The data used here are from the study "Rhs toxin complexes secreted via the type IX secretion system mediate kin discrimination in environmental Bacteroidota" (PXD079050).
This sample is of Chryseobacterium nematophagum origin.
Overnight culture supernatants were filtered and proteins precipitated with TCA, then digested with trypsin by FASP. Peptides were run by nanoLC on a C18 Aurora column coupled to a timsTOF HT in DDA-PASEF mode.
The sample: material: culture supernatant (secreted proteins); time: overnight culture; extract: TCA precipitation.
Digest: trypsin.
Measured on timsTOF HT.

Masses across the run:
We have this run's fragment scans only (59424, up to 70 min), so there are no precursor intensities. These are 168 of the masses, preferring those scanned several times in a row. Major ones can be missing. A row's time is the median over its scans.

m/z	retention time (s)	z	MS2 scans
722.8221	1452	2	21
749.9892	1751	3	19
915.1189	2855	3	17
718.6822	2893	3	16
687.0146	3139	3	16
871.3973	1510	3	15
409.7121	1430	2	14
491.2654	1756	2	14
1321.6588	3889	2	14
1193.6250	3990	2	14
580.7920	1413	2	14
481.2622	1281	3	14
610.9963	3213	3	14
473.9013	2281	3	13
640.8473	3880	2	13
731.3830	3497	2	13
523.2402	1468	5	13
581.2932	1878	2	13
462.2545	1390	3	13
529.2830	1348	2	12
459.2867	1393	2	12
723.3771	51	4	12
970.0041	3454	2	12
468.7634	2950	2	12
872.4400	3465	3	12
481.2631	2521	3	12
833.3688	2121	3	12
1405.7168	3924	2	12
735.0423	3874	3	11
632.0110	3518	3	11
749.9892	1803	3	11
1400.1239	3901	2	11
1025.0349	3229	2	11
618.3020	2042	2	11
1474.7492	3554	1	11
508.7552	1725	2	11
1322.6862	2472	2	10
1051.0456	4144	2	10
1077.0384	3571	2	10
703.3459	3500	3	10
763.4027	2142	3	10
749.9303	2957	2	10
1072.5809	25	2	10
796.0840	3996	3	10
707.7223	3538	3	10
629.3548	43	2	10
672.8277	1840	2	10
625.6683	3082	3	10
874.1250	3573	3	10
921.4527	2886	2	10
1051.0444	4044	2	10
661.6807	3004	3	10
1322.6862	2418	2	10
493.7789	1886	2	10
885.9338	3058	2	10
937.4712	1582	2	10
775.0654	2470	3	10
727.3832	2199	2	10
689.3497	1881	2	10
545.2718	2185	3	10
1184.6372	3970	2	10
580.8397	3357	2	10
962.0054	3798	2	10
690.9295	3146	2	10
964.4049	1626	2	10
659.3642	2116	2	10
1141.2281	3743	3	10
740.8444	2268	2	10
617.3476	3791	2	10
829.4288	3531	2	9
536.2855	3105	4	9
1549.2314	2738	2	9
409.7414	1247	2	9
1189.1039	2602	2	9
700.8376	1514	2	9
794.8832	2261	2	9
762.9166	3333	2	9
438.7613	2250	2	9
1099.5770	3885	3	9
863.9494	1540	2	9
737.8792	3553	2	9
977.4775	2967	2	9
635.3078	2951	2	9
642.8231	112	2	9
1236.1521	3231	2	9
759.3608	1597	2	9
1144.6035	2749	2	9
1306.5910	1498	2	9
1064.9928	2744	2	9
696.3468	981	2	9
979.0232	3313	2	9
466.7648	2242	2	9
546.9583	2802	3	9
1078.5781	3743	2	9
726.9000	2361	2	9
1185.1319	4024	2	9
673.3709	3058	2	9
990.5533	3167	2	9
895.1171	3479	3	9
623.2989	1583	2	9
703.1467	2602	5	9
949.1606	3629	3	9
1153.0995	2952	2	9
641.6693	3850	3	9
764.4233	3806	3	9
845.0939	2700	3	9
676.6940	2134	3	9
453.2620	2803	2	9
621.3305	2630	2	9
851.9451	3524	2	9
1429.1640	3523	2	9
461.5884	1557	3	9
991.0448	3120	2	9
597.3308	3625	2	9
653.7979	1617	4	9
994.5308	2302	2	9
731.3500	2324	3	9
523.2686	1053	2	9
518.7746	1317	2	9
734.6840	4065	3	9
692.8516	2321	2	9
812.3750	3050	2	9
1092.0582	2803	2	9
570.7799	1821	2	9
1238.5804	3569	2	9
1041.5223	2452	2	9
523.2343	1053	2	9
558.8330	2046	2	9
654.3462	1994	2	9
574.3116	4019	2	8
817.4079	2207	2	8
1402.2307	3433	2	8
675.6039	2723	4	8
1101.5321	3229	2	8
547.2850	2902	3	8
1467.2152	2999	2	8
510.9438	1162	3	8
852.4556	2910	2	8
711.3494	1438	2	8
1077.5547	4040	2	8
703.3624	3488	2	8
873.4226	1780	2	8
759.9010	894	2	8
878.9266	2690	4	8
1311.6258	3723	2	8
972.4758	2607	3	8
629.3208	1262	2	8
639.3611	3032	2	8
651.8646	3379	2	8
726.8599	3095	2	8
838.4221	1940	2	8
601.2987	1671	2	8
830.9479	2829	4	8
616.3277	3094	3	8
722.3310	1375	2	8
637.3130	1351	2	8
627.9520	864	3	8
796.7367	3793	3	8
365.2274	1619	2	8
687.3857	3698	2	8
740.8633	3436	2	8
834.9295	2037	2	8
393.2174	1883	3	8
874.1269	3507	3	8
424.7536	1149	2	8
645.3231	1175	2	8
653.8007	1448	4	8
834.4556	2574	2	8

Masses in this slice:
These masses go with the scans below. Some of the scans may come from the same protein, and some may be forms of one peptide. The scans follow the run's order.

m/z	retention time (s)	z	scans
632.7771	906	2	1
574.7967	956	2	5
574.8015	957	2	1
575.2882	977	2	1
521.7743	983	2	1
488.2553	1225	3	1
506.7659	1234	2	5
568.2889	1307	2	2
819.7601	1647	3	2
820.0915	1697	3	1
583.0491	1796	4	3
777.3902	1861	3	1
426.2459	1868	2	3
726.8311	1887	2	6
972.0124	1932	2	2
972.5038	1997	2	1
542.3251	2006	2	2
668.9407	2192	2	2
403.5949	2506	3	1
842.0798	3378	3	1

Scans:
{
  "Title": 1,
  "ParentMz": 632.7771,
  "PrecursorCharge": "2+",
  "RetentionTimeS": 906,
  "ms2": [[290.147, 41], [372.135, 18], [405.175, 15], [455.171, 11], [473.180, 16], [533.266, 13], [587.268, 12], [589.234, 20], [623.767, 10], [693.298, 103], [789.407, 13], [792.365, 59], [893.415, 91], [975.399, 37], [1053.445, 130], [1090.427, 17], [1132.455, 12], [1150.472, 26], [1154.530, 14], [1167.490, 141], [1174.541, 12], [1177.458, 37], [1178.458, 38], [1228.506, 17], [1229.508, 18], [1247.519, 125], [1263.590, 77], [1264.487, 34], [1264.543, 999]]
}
Annotation: 290.15 [y2] | 405.18 [y3] | 533.27 [y4] | 693.30 [y5] | 792.37 [y6] | 893.42 [y7] | 1053.45 [y8] | 1167.49 [y9] | 372.14 [b3] | 473.18 [b4] | 975.40 [b8] | 1090.43 [b9] | 1150.47 [y9-NH3] | 455.17 [b4-H2O] | 623.77 [prec-H2O++] | 1264.54 [prec]
Call: PNC[Carbamidomethyl]TVC[Carbamidomethyl]KDDR
Assignment confidence: 99%

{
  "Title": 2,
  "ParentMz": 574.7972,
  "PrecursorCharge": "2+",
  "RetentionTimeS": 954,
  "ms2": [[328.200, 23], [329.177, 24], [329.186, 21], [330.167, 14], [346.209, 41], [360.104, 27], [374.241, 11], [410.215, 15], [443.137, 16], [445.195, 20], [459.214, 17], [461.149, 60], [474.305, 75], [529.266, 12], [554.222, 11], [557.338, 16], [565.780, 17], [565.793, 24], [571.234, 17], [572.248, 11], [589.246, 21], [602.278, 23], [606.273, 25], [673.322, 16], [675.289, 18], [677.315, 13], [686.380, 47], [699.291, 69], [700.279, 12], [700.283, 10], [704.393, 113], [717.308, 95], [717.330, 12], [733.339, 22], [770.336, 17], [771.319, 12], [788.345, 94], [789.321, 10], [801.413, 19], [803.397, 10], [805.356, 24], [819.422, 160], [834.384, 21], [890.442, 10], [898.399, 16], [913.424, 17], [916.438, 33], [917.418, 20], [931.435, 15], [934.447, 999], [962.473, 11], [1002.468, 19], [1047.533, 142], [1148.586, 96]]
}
Annotation: 346.21 [y3] | 474.31 [y4] | 704.39 [y6] | 819.42 [y7] | 410.22 [y7++] | 934.45 [y8] | 1047.53 [y9] | 330.17 [b3] | 445.20 [b4] | 675.29 [b6] | 931.44 [b8] | 1002.47 [b9] | 328.20 [y3-H2O] | 329.19 [y3-NH3] | 557.34 [y5-H2O] | 686.38 [y6-H2O] | 801.41 [y7-H2O] | 916.44 [y8-H2O] | 917.42 [y8-NH3] | 459.21 [y8-NH3++] | 913.42 [b8-H2O] | 565.79 [prec-H2O++] | 1148.59 [prec] | 360.10 [internal DDE] | 461.15 [internal DDET]
Call: TIDDETKQAK
Assignment confidence: 99%

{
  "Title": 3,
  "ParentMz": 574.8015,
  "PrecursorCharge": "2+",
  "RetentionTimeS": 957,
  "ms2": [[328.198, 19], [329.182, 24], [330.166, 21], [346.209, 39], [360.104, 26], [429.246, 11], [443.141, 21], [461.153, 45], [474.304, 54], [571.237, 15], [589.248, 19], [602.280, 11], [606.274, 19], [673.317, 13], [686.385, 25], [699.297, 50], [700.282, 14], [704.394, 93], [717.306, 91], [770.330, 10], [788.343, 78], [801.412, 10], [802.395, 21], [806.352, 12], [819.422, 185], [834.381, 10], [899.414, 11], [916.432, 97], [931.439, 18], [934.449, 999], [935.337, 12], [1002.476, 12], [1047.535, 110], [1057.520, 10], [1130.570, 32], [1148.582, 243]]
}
Same precursor as scan 2 and at about the same time. The peaks in common include that scan's b8, b9, y3, y4, y6, y7, y8 and y9.
Annotation: 346.21 [y3] | 474.30 [y4] | 704.39 [y6] | 819.42 [y7] | 934.45 [y8] | 1047.54 [y9] | 330.17 [b3] | 931.44 [b8] | 1002.48 [b9] | 328.20 [y3-H2O] | 329.18 [y3-NH3] | 686.39 [y6-H2O] | 801.41 [y7-H2O] | 802.40 [y7-NH3] | 916.43 [y8-H2O] | 1148.58 [prec] | 360.10 [internal DDE] | 429.25 [internal TKQA] | 461.15 [internal DDET]
Call: TIDDETKQAK
Assignment confidence: 90%

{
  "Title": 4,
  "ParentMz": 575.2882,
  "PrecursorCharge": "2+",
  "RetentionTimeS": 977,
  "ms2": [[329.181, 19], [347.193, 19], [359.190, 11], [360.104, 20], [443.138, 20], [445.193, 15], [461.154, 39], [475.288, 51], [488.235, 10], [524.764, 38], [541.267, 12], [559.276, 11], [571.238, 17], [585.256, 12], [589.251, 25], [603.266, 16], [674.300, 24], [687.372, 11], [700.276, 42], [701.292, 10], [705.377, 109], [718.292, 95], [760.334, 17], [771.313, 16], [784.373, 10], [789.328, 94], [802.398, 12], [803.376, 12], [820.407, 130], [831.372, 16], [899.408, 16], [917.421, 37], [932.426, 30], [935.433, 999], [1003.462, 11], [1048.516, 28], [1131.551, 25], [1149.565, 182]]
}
Relative to scan 3, this peptide measures about 0.97 Da heavier. Moved by the same mass: that scan's b8 to 932.43, b9 to 1003.46, y4 to 475.29, y6 to 705.38, y7 to 820.41.
Annotation: 347.19 [y3] | 475.29 [y4] | 705.38 [y6] | 820.41 [y7] | 935.43 [y8] | 1048.52 [y9] | 524.76 [y9++] | 445.19 [b4] | 803.38 [b7] | 932.43 [b8] | 1003.46 [b9] | 329.18 [y3-H2O] | 687.37 [y6-H2O] | 802.40 [y7-H2O] | 917.42 [y8-H2O] | 1149.57 [prec] | 359.19 [internal ETK] | 360.10 [internal DDE] | 461.15 [internal DDET] | 488.24 [internal ETKQ[Deamidated]]
Call: TIDDETKQ[Deamidated]AK
Assignment confidence: 99%

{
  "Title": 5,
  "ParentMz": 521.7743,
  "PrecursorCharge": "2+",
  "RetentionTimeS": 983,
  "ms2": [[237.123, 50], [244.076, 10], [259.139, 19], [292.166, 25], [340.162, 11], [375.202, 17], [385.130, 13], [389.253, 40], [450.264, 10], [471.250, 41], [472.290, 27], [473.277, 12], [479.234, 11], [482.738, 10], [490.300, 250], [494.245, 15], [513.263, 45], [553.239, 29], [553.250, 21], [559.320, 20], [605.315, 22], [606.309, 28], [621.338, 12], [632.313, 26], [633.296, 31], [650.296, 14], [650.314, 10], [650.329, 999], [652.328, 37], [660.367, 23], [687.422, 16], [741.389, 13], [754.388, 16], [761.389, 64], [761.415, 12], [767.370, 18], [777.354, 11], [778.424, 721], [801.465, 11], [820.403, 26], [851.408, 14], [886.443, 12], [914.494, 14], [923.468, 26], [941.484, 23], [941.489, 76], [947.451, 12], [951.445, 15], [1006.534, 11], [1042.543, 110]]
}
Annotation: 389.25 [y3] | 490.30 [y4] | 650.33 [y5] | 778.42 [y6] | 941.49 [y7] | 471.25 [y7++] | 553.24 [b4] | 767.37 [b6] | 259.14 [y2-NH3] | 472.29 [y4-H2O] | 473.28 [y4-NH3] | 632.31 [y5-H2O] | 633.30 [y5-NH3] | 761.39 [y6-NH3] | 923.47 [y7-H2O] | 375.20 [b3-H2O] | 851.41 [b7-NH3] | 237.12 [a2] | 513.26 [prec-NH3++] | 1042.54 [prec] | 292.17 [internal YK]
Call: TYKC[Carbamidomethyl]TITR
Assignment confidence: 99%

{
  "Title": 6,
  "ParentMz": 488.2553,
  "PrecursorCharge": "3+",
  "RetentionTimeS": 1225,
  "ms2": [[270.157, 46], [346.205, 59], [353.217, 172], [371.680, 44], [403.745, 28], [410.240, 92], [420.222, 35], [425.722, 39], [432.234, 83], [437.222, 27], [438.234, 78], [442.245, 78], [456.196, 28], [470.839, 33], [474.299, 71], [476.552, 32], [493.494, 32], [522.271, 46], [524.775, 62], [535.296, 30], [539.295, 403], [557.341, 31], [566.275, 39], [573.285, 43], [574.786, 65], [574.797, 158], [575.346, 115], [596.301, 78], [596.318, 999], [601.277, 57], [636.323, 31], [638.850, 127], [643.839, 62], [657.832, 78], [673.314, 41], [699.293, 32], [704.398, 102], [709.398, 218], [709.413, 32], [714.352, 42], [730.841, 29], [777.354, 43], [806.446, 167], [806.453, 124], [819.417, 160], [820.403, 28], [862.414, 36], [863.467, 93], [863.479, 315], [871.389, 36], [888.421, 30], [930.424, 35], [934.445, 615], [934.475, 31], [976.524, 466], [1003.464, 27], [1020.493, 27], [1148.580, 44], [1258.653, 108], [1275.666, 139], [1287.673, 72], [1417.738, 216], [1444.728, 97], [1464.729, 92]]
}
Against scan 3, the neutral mass is about 314.16 Da heavier. Recurring here: scan 3's y3, y4, y6, y7 and y8.
Annotation: 346.21 [y3] | 474.30 [y4] | 575.35 [y5] | 704.40 [y6] | 819.42 [y7] | 934.45 [y8] | 1148.58 [y10] | 574.80 [y10++] | 638.85 [y11++] | 888.42 [b7] | 557.34 [y5-H2O] | 566.28 [y10-NH3++] | 1258.65 [y11-H2O] | 371.68 [b6-NH3++] | 871.39 [b7-NH3]
Call: WKTIDDETKQAK
Assignment confidence: 99%

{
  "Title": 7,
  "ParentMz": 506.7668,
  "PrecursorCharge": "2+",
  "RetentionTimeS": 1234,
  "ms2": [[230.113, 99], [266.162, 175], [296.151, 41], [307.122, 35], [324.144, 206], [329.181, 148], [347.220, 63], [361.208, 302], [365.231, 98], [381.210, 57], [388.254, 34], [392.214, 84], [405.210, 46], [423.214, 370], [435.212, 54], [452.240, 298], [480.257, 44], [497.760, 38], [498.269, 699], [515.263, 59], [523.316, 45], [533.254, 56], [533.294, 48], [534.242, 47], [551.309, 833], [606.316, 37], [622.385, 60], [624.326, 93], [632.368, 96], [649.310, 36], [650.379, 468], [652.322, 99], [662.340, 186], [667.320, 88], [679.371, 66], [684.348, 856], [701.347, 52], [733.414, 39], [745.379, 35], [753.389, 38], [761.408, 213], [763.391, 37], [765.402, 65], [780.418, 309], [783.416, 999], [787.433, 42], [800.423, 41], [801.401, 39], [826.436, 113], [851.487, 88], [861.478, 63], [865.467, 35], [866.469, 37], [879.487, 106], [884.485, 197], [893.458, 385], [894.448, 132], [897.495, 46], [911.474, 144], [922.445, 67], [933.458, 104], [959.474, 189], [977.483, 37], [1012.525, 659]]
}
Annotation: 361.21 [y3] | 498.27 [y4] | 684.35 [y5] | 783.42 [y6] | 392.21 [y6++] | 911.47 [y7] | 230.11 [b2] | 329.18 [b3] | 515.26 [b4] | 652.32 [b5] | 780.42 [b6] | 879.49 [b7] | 480.26 [y4-H2O] | 667.32 [y5-NH3] | 765.40 [y6-H2O] | 893.46 [y7-H2O] | 894.45 [y7-NH3] | 763.39 [b6-NH3] | 861.48 [b7-H2O] | 624.33 [a5] | 851.49 [a7] | 497.76 [prec-H2O++] | 1012.53 [prec] | 266.16 [internal HK] | 296.15 [internal WH-CO] | 324.14 [internal WH] | 365.23 [internal HKV] | 423.21 [internal VWH] | 452.24 [internal WHK] | 551.31 [internal VWHK]
Call: TQVWHKVD
Assignment confidence: 99%

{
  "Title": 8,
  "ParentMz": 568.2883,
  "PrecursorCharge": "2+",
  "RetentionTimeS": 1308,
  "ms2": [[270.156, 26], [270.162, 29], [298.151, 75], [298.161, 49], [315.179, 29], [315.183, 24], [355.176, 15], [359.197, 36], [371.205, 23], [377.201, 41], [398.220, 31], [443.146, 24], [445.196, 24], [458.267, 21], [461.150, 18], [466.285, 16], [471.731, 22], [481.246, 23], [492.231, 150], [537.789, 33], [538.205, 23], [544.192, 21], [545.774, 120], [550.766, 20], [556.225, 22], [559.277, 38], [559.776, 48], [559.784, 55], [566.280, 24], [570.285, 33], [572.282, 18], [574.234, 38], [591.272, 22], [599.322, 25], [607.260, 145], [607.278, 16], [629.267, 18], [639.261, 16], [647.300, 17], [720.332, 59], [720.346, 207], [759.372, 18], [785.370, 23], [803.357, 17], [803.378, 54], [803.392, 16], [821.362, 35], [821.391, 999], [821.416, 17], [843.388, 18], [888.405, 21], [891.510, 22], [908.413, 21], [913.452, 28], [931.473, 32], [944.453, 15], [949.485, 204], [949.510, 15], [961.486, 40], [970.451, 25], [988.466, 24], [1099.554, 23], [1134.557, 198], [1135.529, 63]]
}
Compared with scan 6, this peptide measures about 327.18 Da lighter. Recurring here: scan 6's b7. Moved by the same mass: scan 6's y7 to 492.23 (y4 here), y8 to 607.26 (y5 here), y10 to 821.39 (y7 here).
Annotation: 377.20 [y3] | 492.23 [y4] | 607.26 [y5] | 720.35 [y6] | 821.39 [y7] | 949.49 [y8] | 315.18 [b2] | 759.37 [b6] | 888.41 [b7] | 359.20 [y3-H2O] | 803.38 [y7-H2O] | 931.47 [y8-H2O] | 298.15 [b2-NH3] | 398.22 [b3-H2O] | 559.28 [prec-H2O++] | 559.78 [prec-NH3++] | 445.20 [internal TIDD] | 461.15 [internal DDET]
Call: WKTIDDETK
Assignment confidence: 99%

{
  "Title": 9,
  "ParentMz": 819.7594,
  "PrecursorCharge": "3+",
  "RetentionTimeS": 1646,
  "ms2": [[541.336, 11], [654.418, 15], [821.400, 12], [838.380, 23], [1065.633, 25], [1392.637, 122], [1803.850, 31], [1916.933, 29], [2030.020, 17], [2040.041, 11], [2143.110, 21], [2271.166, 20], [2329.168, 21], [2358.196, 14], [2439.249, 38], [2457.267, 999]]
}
Annotation: 821.40 [y6] | 1392.64 [y11] | 838.38 [y14++] | 1803.85 [y15] | 1916.93 [y16] | 2030.02 [y17] | 2143.11 [y18] | 2271.17 [y19] | 2358.20 [y20] | 541.34 [b5] | 654.42 [b6] | 1065.63 [b10] | 2040.04 [b18] | 2457.27 [prec]
Call: VSQLLIKPADPNC[Carbamidomethyl]TVC[Carbamidomethyl]KDDRK
Assignment confidence: 99%

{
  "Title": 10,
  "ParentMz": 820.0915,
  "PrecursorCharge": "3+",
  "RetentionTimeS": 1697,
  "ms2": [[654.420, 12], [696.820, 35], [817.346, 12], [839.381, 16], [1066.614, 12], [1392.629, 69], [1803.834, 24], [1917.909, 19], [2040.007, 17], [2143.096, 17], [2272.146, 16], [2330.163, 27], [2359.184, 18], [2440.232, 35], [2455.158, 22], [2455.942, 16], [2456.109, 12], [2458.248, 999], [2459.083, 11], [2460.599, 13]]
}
Annotation: 1392.63 [y11] | 696.82 [y11++] | 1803.83 [y15] | 2143.10 [y18] | 2272.15 [y19] | 2359.18 [y20] | 1066.61 [b10] | 2458.25 [prec]
Call: VSQ[Deamidated]LLIKPADPNC[Carbamidomethyl]TVC[Carbamidomethyl]KDDRK
Assignment confidence: 25%
Other possibilities: VSQLLIKPADPNC[Carbamidomethyl]TVC[Carbamidomethyl]KDDRK as its M+1 isotope (confidence 15%); none of these (confidence 60%)

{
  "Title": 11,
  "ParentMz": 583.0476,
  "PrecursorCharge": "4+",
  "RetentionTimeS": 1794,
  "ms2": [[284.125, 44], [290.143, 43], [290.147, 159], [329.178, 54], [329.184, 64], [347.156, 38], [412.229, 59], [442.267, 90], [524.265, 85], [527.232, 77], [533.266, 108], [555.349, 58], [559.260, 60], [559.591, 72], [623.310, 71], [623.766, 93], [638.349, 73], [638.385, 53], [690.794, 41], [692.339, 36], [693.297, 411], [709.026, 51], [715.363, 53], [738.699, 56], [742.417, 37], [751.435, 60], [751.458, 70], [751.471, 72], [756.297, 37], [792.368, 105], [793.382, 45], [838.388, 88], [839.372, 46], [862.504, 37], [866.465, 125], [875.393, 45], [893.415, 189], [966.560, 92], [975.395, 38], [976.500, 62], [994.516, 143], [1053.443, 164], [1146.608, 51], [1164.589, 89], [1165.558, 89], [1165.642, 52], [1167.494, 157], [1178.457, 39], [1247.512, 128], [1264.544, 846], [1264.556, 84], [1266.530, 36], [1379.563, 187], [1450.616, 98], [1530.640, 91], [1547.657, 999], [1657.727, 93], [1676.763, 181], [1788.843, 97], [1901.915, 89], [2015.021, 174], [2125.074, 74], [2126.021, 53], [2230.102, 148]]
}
Against scan 9, this peptide measures about 128.10 Da lighter. Moved by the same mass: scan 9's y6 to 693.30 (y5 here), y11 to 1264.54 (y10 here), y16 to 1788.84 (y15 here), y17 to 1901.92 (y16 here), y18 to 2015.02 (y17 here).
Annotation: 290.15 [y2] | 533.27 [y4] | 693.30 [y5] | 347.16 [y5++] | 792.37 [y6] | 893.42 [y7] | 1053.44 [y8] | 527.23 [y8++] | 1167.49 [y9] | 1264.54 [y10] | 1379.56 [y11] | 1450.62 [y12] | 1547.66 [y13] | 838.39 [y14++] | 559.26 [y14+++] | 1788.84 [y15] | 1901.92 [y16] | 2015.02 [y17] | 2230.10 [y19] | 875.39 [y7-H2O] | 1247.51 [y10-NH3] | 623.77 [y10-H2O++] | 1530.64 [y13-NH3] | 1657.73 [y14-H2O] | 2125.07 [y18-H2O] | 2126.02 [y18-NH3] | 284.13 [internal PAD] | 329.18 [internal SQL] | 442.27 [internal SQLL] | 559.59 [y14+++ iso1]
Call: VSQLLIKPADPNC[Carbamidomethyl]TVC[Carbamidomethyl]KDDR
Assignment confidence: 99%

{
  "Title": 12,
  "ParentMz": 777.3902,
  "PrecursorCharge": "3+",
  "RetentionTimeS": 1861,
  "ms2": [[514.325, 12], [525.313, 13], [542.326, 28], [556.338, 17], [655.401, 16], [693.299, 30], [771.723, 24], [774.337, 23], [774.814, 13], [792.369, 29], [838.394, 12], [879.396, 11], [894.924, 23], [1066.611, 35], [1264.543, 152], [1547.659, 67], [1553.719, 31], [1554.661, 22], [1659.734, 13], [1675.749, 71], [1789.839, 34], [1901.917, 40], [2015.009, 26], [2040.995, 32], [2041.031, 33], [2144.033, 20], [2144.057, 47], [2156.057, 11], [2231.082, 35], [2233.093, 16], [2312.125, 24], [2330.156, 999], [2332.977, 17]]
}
Against scan 11, this peptide measures about 0.99 Da heavier. The peaks in common include that scan's y5, y6, y10, y13, y14++, y16 and y17. Moved by the same mass: that scan's y19 to 2231.08.
Annotation: 693.30 [y5] | 792.37 [y6] | 1264.54 [y10] | 1547.66 [y13] | 774.34 [y13++] | 1675.75 [y14] | 838.39 [y14++] | 894.92 [y15++] | 1901.92 [y16] | 2015.01 [y17] | 2144.06 [y18] | 2231.08 [y19] | 542.33 [b5] | 655.40 [b6] | 1066.61 [b10] | 2041.00 [b18] | 2156.06 [b19] | 514.33 [a5] | 771.72 [prec-NH3+++] | 2330.16 [prec]
Call: VSQ[Deamidated]LLIKPADPNC[Carbamidomethyl]TVC[Carbamidomethyl]KDDR
Assignment confidence: 95%

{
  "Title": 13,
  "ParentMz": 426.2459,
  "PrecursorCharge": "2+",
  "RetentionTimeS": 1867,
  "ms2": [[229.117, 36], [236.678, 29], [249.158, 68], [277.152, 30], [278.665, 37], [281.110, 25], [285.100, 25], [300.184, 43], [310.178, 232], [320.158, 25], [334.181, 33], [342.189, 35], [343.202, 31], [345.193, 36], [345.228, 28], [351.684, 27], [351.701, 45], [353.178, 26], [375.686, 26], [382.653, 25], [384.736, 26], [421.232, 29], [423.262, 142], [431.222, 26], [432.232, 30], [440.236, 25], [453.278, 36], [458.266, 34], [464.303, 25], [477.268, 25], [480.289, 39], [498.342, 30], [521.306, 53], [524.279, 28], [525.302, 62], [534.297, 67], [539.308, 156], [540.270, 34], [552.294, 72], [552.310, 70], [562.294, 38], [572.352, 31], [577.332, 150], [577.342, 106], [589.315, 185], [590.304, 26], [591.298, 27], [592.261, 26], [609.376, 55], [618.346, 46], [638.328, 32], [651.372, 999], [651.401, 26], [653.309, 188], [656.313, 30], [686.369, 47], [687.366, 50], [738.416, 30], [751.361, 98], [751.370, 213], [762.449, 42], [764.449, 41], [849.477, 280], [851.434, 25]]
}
Annotation: 310.18 [y2] | 423.26 [y3] | 552.31 [y4] | 651.37 [y5] | 764.45 [y6] | 534.30 [y4-H2O] | 687.37 [b6-H2O]
Call: SIVEIYK
Assignment confidence: 99%

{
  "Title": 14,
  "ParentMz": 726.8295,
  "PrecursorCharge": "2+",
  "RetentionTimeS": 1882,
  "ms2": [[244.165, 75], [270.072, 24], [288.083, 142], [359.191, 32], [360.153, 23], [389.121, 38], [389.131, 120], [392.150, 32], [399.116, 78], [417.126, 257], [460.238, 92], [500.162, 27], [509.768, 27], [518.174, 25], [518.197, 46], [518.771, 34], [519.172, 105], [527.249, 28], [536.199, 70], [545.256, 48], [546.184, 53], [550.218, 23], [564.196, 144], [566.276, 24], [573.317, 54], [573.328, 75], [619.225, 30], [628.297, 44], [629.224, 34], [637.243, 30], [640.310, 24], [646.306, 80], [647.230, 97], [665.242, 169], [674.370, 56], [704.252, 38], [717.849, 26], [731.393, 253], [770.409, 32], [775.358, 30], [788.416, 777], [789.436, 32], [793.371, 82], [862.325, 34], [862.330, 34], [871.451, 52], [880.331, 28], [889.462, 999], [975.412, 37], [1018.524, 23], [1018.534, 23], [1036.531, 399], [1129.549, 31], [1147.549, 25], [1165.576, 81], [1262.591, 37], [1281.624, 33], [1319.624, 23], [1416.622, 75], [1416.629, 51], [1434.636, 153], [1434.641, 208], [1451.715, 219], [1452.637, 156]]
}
Annotation: 244.17 [y2] | 359.19 [y3] | 460.24 [y4] | 573.33 [y5] | 674.37 [y6] | 731.39 [y7] | 788.42 [y8] | 889.46 [y9] | 1036.53 [y10] | 518.77 [y10++] | 1165.58 [y11] | 288.08 [b3] | 417.13 [b4] | 564.20 [b5] | 665.24 [b6] | 880.33 [b9] | 770.41 [y8-H2O] | 871.45 [y9-H2O] | 1018.52 [y10-H2O] | 509.77 [y10-H2O++] | 1147.55 [y11-H2O] | 1262.59 [y12-H2O] | 1319.62 [y13-H2O] | 270.07 [b3-H2O] | 399.12 [b4-H2O] | 546.18 [b5-H2O] | 647.23 [b6-H2O] | 704.25 [b7-H2O] | 862.33 [b9-H2O] | 975.41 [b10-H2O] | 389.13 [a4] | 536.20 [a5] | 637.24 [a6]
Call: DGDEFTGGTITDPK
Assignment confidence: 99%

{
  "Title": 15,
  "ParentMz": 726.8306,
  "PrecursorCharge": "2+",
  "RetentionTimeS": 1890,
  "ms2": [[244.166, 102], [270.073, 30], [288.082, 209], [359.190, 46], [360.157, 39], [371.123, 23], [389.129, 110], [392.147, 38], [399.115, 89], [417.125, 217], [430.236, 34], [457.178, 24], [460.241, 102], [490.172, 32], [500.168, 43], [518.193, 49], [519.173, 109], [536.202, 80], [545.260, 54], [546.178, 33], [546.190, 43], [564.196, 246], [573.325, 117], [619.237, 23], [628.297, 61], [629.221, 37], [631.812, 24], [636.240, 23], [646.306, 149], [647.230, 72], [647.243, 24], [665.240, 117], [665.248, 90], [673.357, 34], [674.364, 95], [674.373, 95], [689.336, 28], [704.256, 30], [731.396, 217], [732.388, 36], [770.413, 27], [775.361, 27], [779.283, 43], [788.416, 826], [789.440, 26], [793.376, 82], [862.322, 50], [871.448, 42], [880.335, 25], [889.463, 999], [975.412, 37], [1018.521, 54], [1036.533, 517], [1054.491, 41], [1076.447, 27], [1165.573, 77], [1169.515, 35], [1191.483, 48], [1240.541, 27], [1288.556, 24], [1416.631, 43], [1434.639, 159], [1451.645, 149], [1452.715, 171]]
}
The same precursor as scan 14 and at about the same time. Recurring here: that scan's y4, y5, y6, y7, y8, y9, y10 and y11.
Annotation: 244.17 [y2] | 359.19 [y3] | 460.24 [y4] | 573.33 [y5] | 674.37 [y6] | 731.40 [y7] | 788.42 [y8] | 889.46 [y9] | 1036.53 [y10] | 1165.57 [y11] | 288.08 [b3] | 417.13 [b4] | 564.20 [b5] | 665.24 [b6] | 779.28 [b8] | 880.34 [b9] | 770.41 [y8-H2O] | 871.45 [y9-H2O] | 1018.52 [y10-H2O] | 270.07 [b3-H2O] | 399.12 [b4-H2O] | 546.18 [b5-H2O] | 647.23 [b6-H2O] | 704.26 [b7-H2O] | 862.32 [b9-H2O] | 975.41 [b10-H2O] | 1076.45 [b11-H2O] | 1191.48 [b12-H2O] | 389.13 [a4] | 536.20 [a5] | 392.15 [internal DEF]
Call: DGDEFTGGTITDPK
Assignment confidence: 99%

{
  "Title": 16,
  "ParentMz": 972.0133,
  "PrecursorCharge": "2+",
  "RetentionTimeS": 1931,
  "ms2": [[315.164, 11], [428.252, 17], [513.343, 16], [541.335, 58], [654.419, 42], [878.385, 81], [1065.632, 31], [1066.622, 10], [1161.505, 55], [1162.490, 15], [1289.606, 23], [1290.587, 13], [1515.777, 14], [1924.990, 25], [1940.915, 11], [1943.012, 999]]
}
Relative to scan 11, this peptide measures about 386.15 Da lighter. Shifted by that mass: that scan's y10 to 878.39 (y7 here), y13 to 1161.51 (y10 here), y16 to 1515.78 (y13 here).
Annotation: 878.39 [y7] | 1161.51 [y10] | 1289.61 [y11] | 1515.78 [y13] | 315.16 [b3] | 428.25 [b4] | 541.34 [b5] | 654.42 [b6] | 1065.63 [b10] | 513.34 [a5] | 1943.01 [prec]
Call: VSQLLIKPADPNC[Carbamidomethyl]TVC[Carbamidomethyl]K
Assignment confidence: 90%

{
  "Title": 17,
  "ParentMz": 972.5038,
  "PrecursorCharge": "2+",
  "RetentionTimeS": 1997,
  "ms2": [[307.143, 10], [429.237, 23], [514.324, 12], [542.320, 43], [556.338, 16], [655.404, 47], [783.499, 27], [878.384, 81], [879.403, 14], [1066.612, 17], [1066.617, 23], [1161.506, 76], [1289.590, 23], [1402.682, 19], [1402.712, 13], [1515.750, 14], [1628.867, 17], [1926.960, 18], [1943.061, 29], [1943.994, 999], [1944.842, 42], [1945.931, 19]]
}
Against scan 16, the neutral mass is about 0.98 Da heavier. Shared peaks include that scan's y7, y10, y11 and y13. Shifted by that mass: that scan's b4 to 429.24, b5 to 542.32, b6 to 655.40, b10 to 1066.61.
Annotation: 307.14 [y2] | 878.38 [y7] | 1161.51 [y10] | 1289.59 [y11] | 1402.68 [y12] | 1515.75 [y13] | 1628.87 [y14] | 429.24 [b4] | 542.32 [b5] | 655.40 [b6] | 783.50 [b7] | 1066.61 [b10] | 514.32 [a5] | 1943.99 [prec]
Call: VSQ[Deamidated]LLIKPADPNC[Carbamidomethyl]TVC[Carbamidomethyl]K
Assignment confidence: 85%
Other possibilities: none of these (confidence 15%)

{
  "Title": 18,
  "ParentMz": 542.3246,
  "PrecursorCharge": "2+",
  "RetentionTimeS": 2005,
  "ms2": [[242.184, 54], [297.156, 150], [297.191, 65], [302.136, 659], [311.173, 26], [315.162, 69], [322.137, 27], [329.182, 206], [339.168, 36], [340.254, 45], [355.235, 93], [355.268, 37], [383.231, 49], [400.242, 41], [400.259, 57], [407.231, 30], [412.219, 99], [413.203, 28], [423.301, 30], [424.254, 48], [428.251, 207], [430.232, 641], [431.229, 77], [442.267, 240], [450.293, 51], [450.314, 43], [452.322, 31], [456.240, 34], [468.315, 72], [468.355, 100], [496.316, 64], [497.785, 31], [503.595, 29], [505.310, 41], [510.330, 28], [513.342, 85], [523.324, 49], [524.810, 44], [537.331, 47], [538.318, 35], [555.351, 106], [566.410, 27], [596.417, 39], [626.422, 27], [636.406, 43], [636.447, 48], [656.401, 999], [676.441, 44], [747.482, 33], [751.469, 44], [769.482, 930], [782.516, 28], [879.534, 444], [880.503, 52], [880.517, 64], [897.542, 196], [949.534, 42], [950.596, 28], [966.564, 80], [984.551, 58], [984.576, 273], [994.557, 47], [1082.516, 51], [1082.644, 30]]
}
Relative to scan 16, the neutral mass is about 859.38 Da lighter. Recurring here: scan 16's b3 and b4. Moved by the same mass: scan 16's y10 to 302.14 (y3 here), y11 to 430.23 (y4 here), y13 to 656.40 (y6 here).
Annotation: 302.14 [y3] | 430.23 [y4] | 656.40 [y6] | 769.48 [y7] | 897.54 [y8] | 984.58 [y9] | 315.16 [b3] | 428.25 [b4] | 782.52 [b7] | 950.60 [b9] | 412.22 [y4-H2O] | 413.20 [y4-NH3] | 751.47 [y7-H2O] | 879.53 [y8-H2O] | 880.52 [y8-NH3] | 966.56 [y9-H2O] | 297.16 [b3-H2O] | 523.32 [b5-H2O] | 636.41 [b6-H2O] | 400.26 [a4] | 297.19 [internal KPA] | 311.17 [internal SQL-H2O] | 329.18 [internal SQL] | 355.24 [internal QLL] | 442.27 [internal SQLL] | 452.32 [internal LIKP] | 468.36 [internal LLIK]
Call: VSQLLIKPAD
Assignment confidence: 99%

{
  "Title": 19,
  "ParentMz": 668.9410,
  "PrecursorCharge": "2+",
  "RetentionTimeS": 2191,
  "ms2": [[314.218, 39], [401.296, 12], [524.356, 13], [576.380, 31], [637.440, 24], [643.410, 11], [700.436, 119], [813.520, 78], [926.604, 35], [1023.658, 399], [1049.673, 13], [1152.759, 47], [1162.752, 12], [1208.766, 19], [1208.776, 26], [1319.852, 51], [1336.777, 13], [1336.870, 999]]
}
Annotation: 643.41 [y5] | 700.44 [y6] | 813.52 [y7] | 926.60 [y8] | 1023.66 [y9] | 576.38 [y10++] | 1208.78 [y11] | 314.22 [b3] | 524.36 [b5] | 637.44 [b6] | 1049.67 [b10] | 1162.75 [b11] | 1336.87 [prec]
Call: KGKPILGLEIIR
Assignment confidence: 99%

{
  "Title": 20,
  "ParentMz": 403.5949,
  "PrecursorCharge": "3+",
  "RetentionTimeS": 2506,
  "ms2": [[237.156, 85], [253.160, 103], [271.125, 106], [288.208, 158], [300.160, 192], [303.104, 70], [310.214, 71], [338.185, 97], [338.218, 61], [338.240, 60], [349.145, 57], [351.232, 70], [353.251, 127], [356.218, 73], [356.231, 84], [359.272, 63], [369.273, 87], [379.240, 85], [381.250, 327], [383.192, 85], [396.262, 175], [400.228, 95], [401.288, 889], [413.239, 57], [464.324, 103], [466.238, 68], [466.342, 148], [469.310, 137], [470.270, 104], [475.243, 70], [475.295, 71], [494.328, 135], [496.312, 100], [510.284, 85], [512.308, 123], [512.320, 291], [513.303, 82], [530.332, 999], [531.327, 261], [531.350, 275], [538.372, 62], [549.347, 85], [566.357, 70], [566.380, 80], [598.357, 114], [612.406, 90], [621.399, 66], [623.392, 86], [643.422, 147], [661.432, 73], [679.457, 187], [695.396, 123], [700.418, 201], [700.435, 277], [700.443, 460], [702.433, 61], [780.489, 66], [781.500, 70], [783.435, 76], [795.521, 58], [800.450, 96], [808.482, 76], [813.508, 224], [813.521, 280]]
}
Against scan 19, this peptide measures about 128.10 Da lighter. The peaks in common include scan 19's y5, y6 and y7. Moved by the same mass: scan 19's b5 to 396.26 (b4 here).
Annotation: 288.21 [y2] | 401.29 [y3] | 530.33 [y4] | 643.42 [y5] | 700.44 [y6] | 813.52 [y7] | 396.26 [b4] | 566.36 [b6] | 679.46 [b7] | 808.48 [b8] | 512.32 [y4-H2O] | 513.30 [y4-NH3] | 795.52 [y7-H2O] | 379.24 [b4-NH3] | 549.35 [b6-NH3] | 661.43 [b7-H2O] | 538.37 [a6] | 356.22 [internal LEI] | 381.25 [internal PILG] | 413.24 [internal LGLE]
Call: GKPILGLEIIR
Assignment confidence: 99%

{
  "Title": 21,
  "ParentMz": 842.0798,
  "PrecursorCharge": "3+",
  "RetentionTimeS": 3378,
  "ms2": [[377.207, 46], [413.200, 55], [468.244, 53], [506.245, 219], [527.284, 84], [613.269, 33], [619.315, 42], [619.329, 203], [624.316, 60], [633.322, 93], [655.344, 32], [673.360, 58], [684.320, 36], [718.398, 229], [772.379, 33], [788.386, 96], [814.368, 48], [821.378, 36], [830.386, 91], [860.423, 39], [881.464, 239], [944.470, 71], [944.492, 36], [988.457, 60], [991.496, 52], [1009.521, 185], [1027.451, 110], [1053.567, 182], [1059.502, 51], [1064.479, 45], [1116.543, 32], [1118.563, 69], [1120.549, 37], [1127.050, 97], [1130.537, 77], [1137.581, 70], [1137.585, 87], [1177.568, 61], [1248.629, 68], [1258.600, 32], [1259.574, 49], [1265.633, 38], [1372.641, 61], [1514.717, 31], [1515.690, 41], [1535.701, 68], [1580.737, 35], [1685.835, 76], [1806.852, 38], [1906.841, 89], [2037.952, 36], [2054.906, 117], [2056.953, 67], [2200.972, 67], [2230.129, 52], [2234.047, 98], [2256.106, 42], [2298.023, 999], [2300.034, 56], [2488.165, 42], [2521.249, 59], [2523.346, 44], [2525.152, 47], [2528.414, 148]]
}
Annotation: none made
Call: no peptide assigned

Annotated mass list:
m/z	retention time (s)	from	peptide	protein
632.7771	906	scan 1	PNC[Carbamidomethyl]TVC[Carbamidomethyl]KDDR	DUF2147 domain-containing protein (A0A3M7L9J9)
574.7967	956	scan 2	TIDDETKQAK	DUF2147 domain-containing protein (A0A3M7L9J9)
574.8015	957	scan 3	TIDDETKQAK	DUF2147 domain-containing protein (A0A3M7L9J9)
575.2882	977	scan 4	TIDDETKQ[Deamidated]AK	DUF2147 domain-containing protein (A0A3M7L9J9)
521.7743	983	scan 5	TYKC[Carbamidomethyl]TITR	DUF2147 domain-containing protein (A0A3M7L9J9)
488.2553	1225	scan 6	WKTIDDETKQAK	DUF2147 domain-containing protein (A0A3M7L9J9)
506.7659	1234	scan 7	TQVWHKVD	DUF2147 domain-containing protein (A0A3M7L9J9)
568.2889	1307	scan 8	WKTIDDETK	DUF2147 domain-containing protein (A0A3M7L9J9)
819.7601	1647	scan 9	VSQLLIKPADPNC[Carbamidomethyl]TVC[Carbamidomethyl]KDDRK	DUF2147 domain-containing protein (A0A3M7L9J9)
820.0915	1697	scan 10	VSQ[Deamidated]LLIKPADPNC[Carbamidomethyl]TVC[Carbamidomethyl]KDDRK (only a guess)	DUF2147 domain-containing protein (A0A3M7L9J9), if the peptide is right
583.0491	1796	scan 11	VSQLLIKPADPNC[Carbamidomethyl]TVC[Carbamidomethyl]KDDR	DUF2147 domain-containing protein (A0A3M7L9J9)
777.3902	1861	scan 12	VSQ[Deamidated]LLIKPADPNC[Carbamidomethyl]TVC[Carbamidomethyl]KDDR	DUF2147 domain-containing protein (A0A3M7L9J9)
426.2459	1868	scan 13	SIVEIYK	DUF2147 domain-containing protein (A0A3M7L9J9)
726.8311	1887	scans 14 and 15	DGDEFTGGTITDPK	DUF2147 domain-containing protein (A0A3M7L9J9)
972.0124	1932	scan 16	VSQLLIKPADPNC[Carbamidomethyl]TVC[Carbamidomethyl]K	DUF2147 domain-containing protein (A0A3M7L9J9)
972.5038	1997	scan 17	VSQ[Deamidated]LLIKPADPNC[Carbamidomethyl]TVC[Carbamidomethyl]K	DUF2147 domain-containing protein (A0A3M7L9J9)
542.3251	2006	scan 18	VSQLLIKPAD	DUF2147 domain-containing protein (A0A3M7L9J9)
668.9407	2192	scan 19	KGKPILGLEIIR	DUF2147 domain-containing protein (A0A3M7L9J9)
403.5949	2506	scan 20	GKPILGLEIIR	DUF2147 domain-containing protein (A0A3M7L9J9)
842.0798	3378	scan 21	no label	-

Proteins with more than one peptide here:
- Scans 1, 2, 3, 4, 5, 6, 7, 8, 9, 11, 12, 13, 14, 15, 16, 17, 18, 19 and 20: 14 peptides of DUF2147 domain-containing protein (D1631_06540, A0A3M7L9J9). These scans cover residues 25-43, 53-84, 89-102, 106-113 and 132-139 of its 139 residues. Scan 10 may belong here too.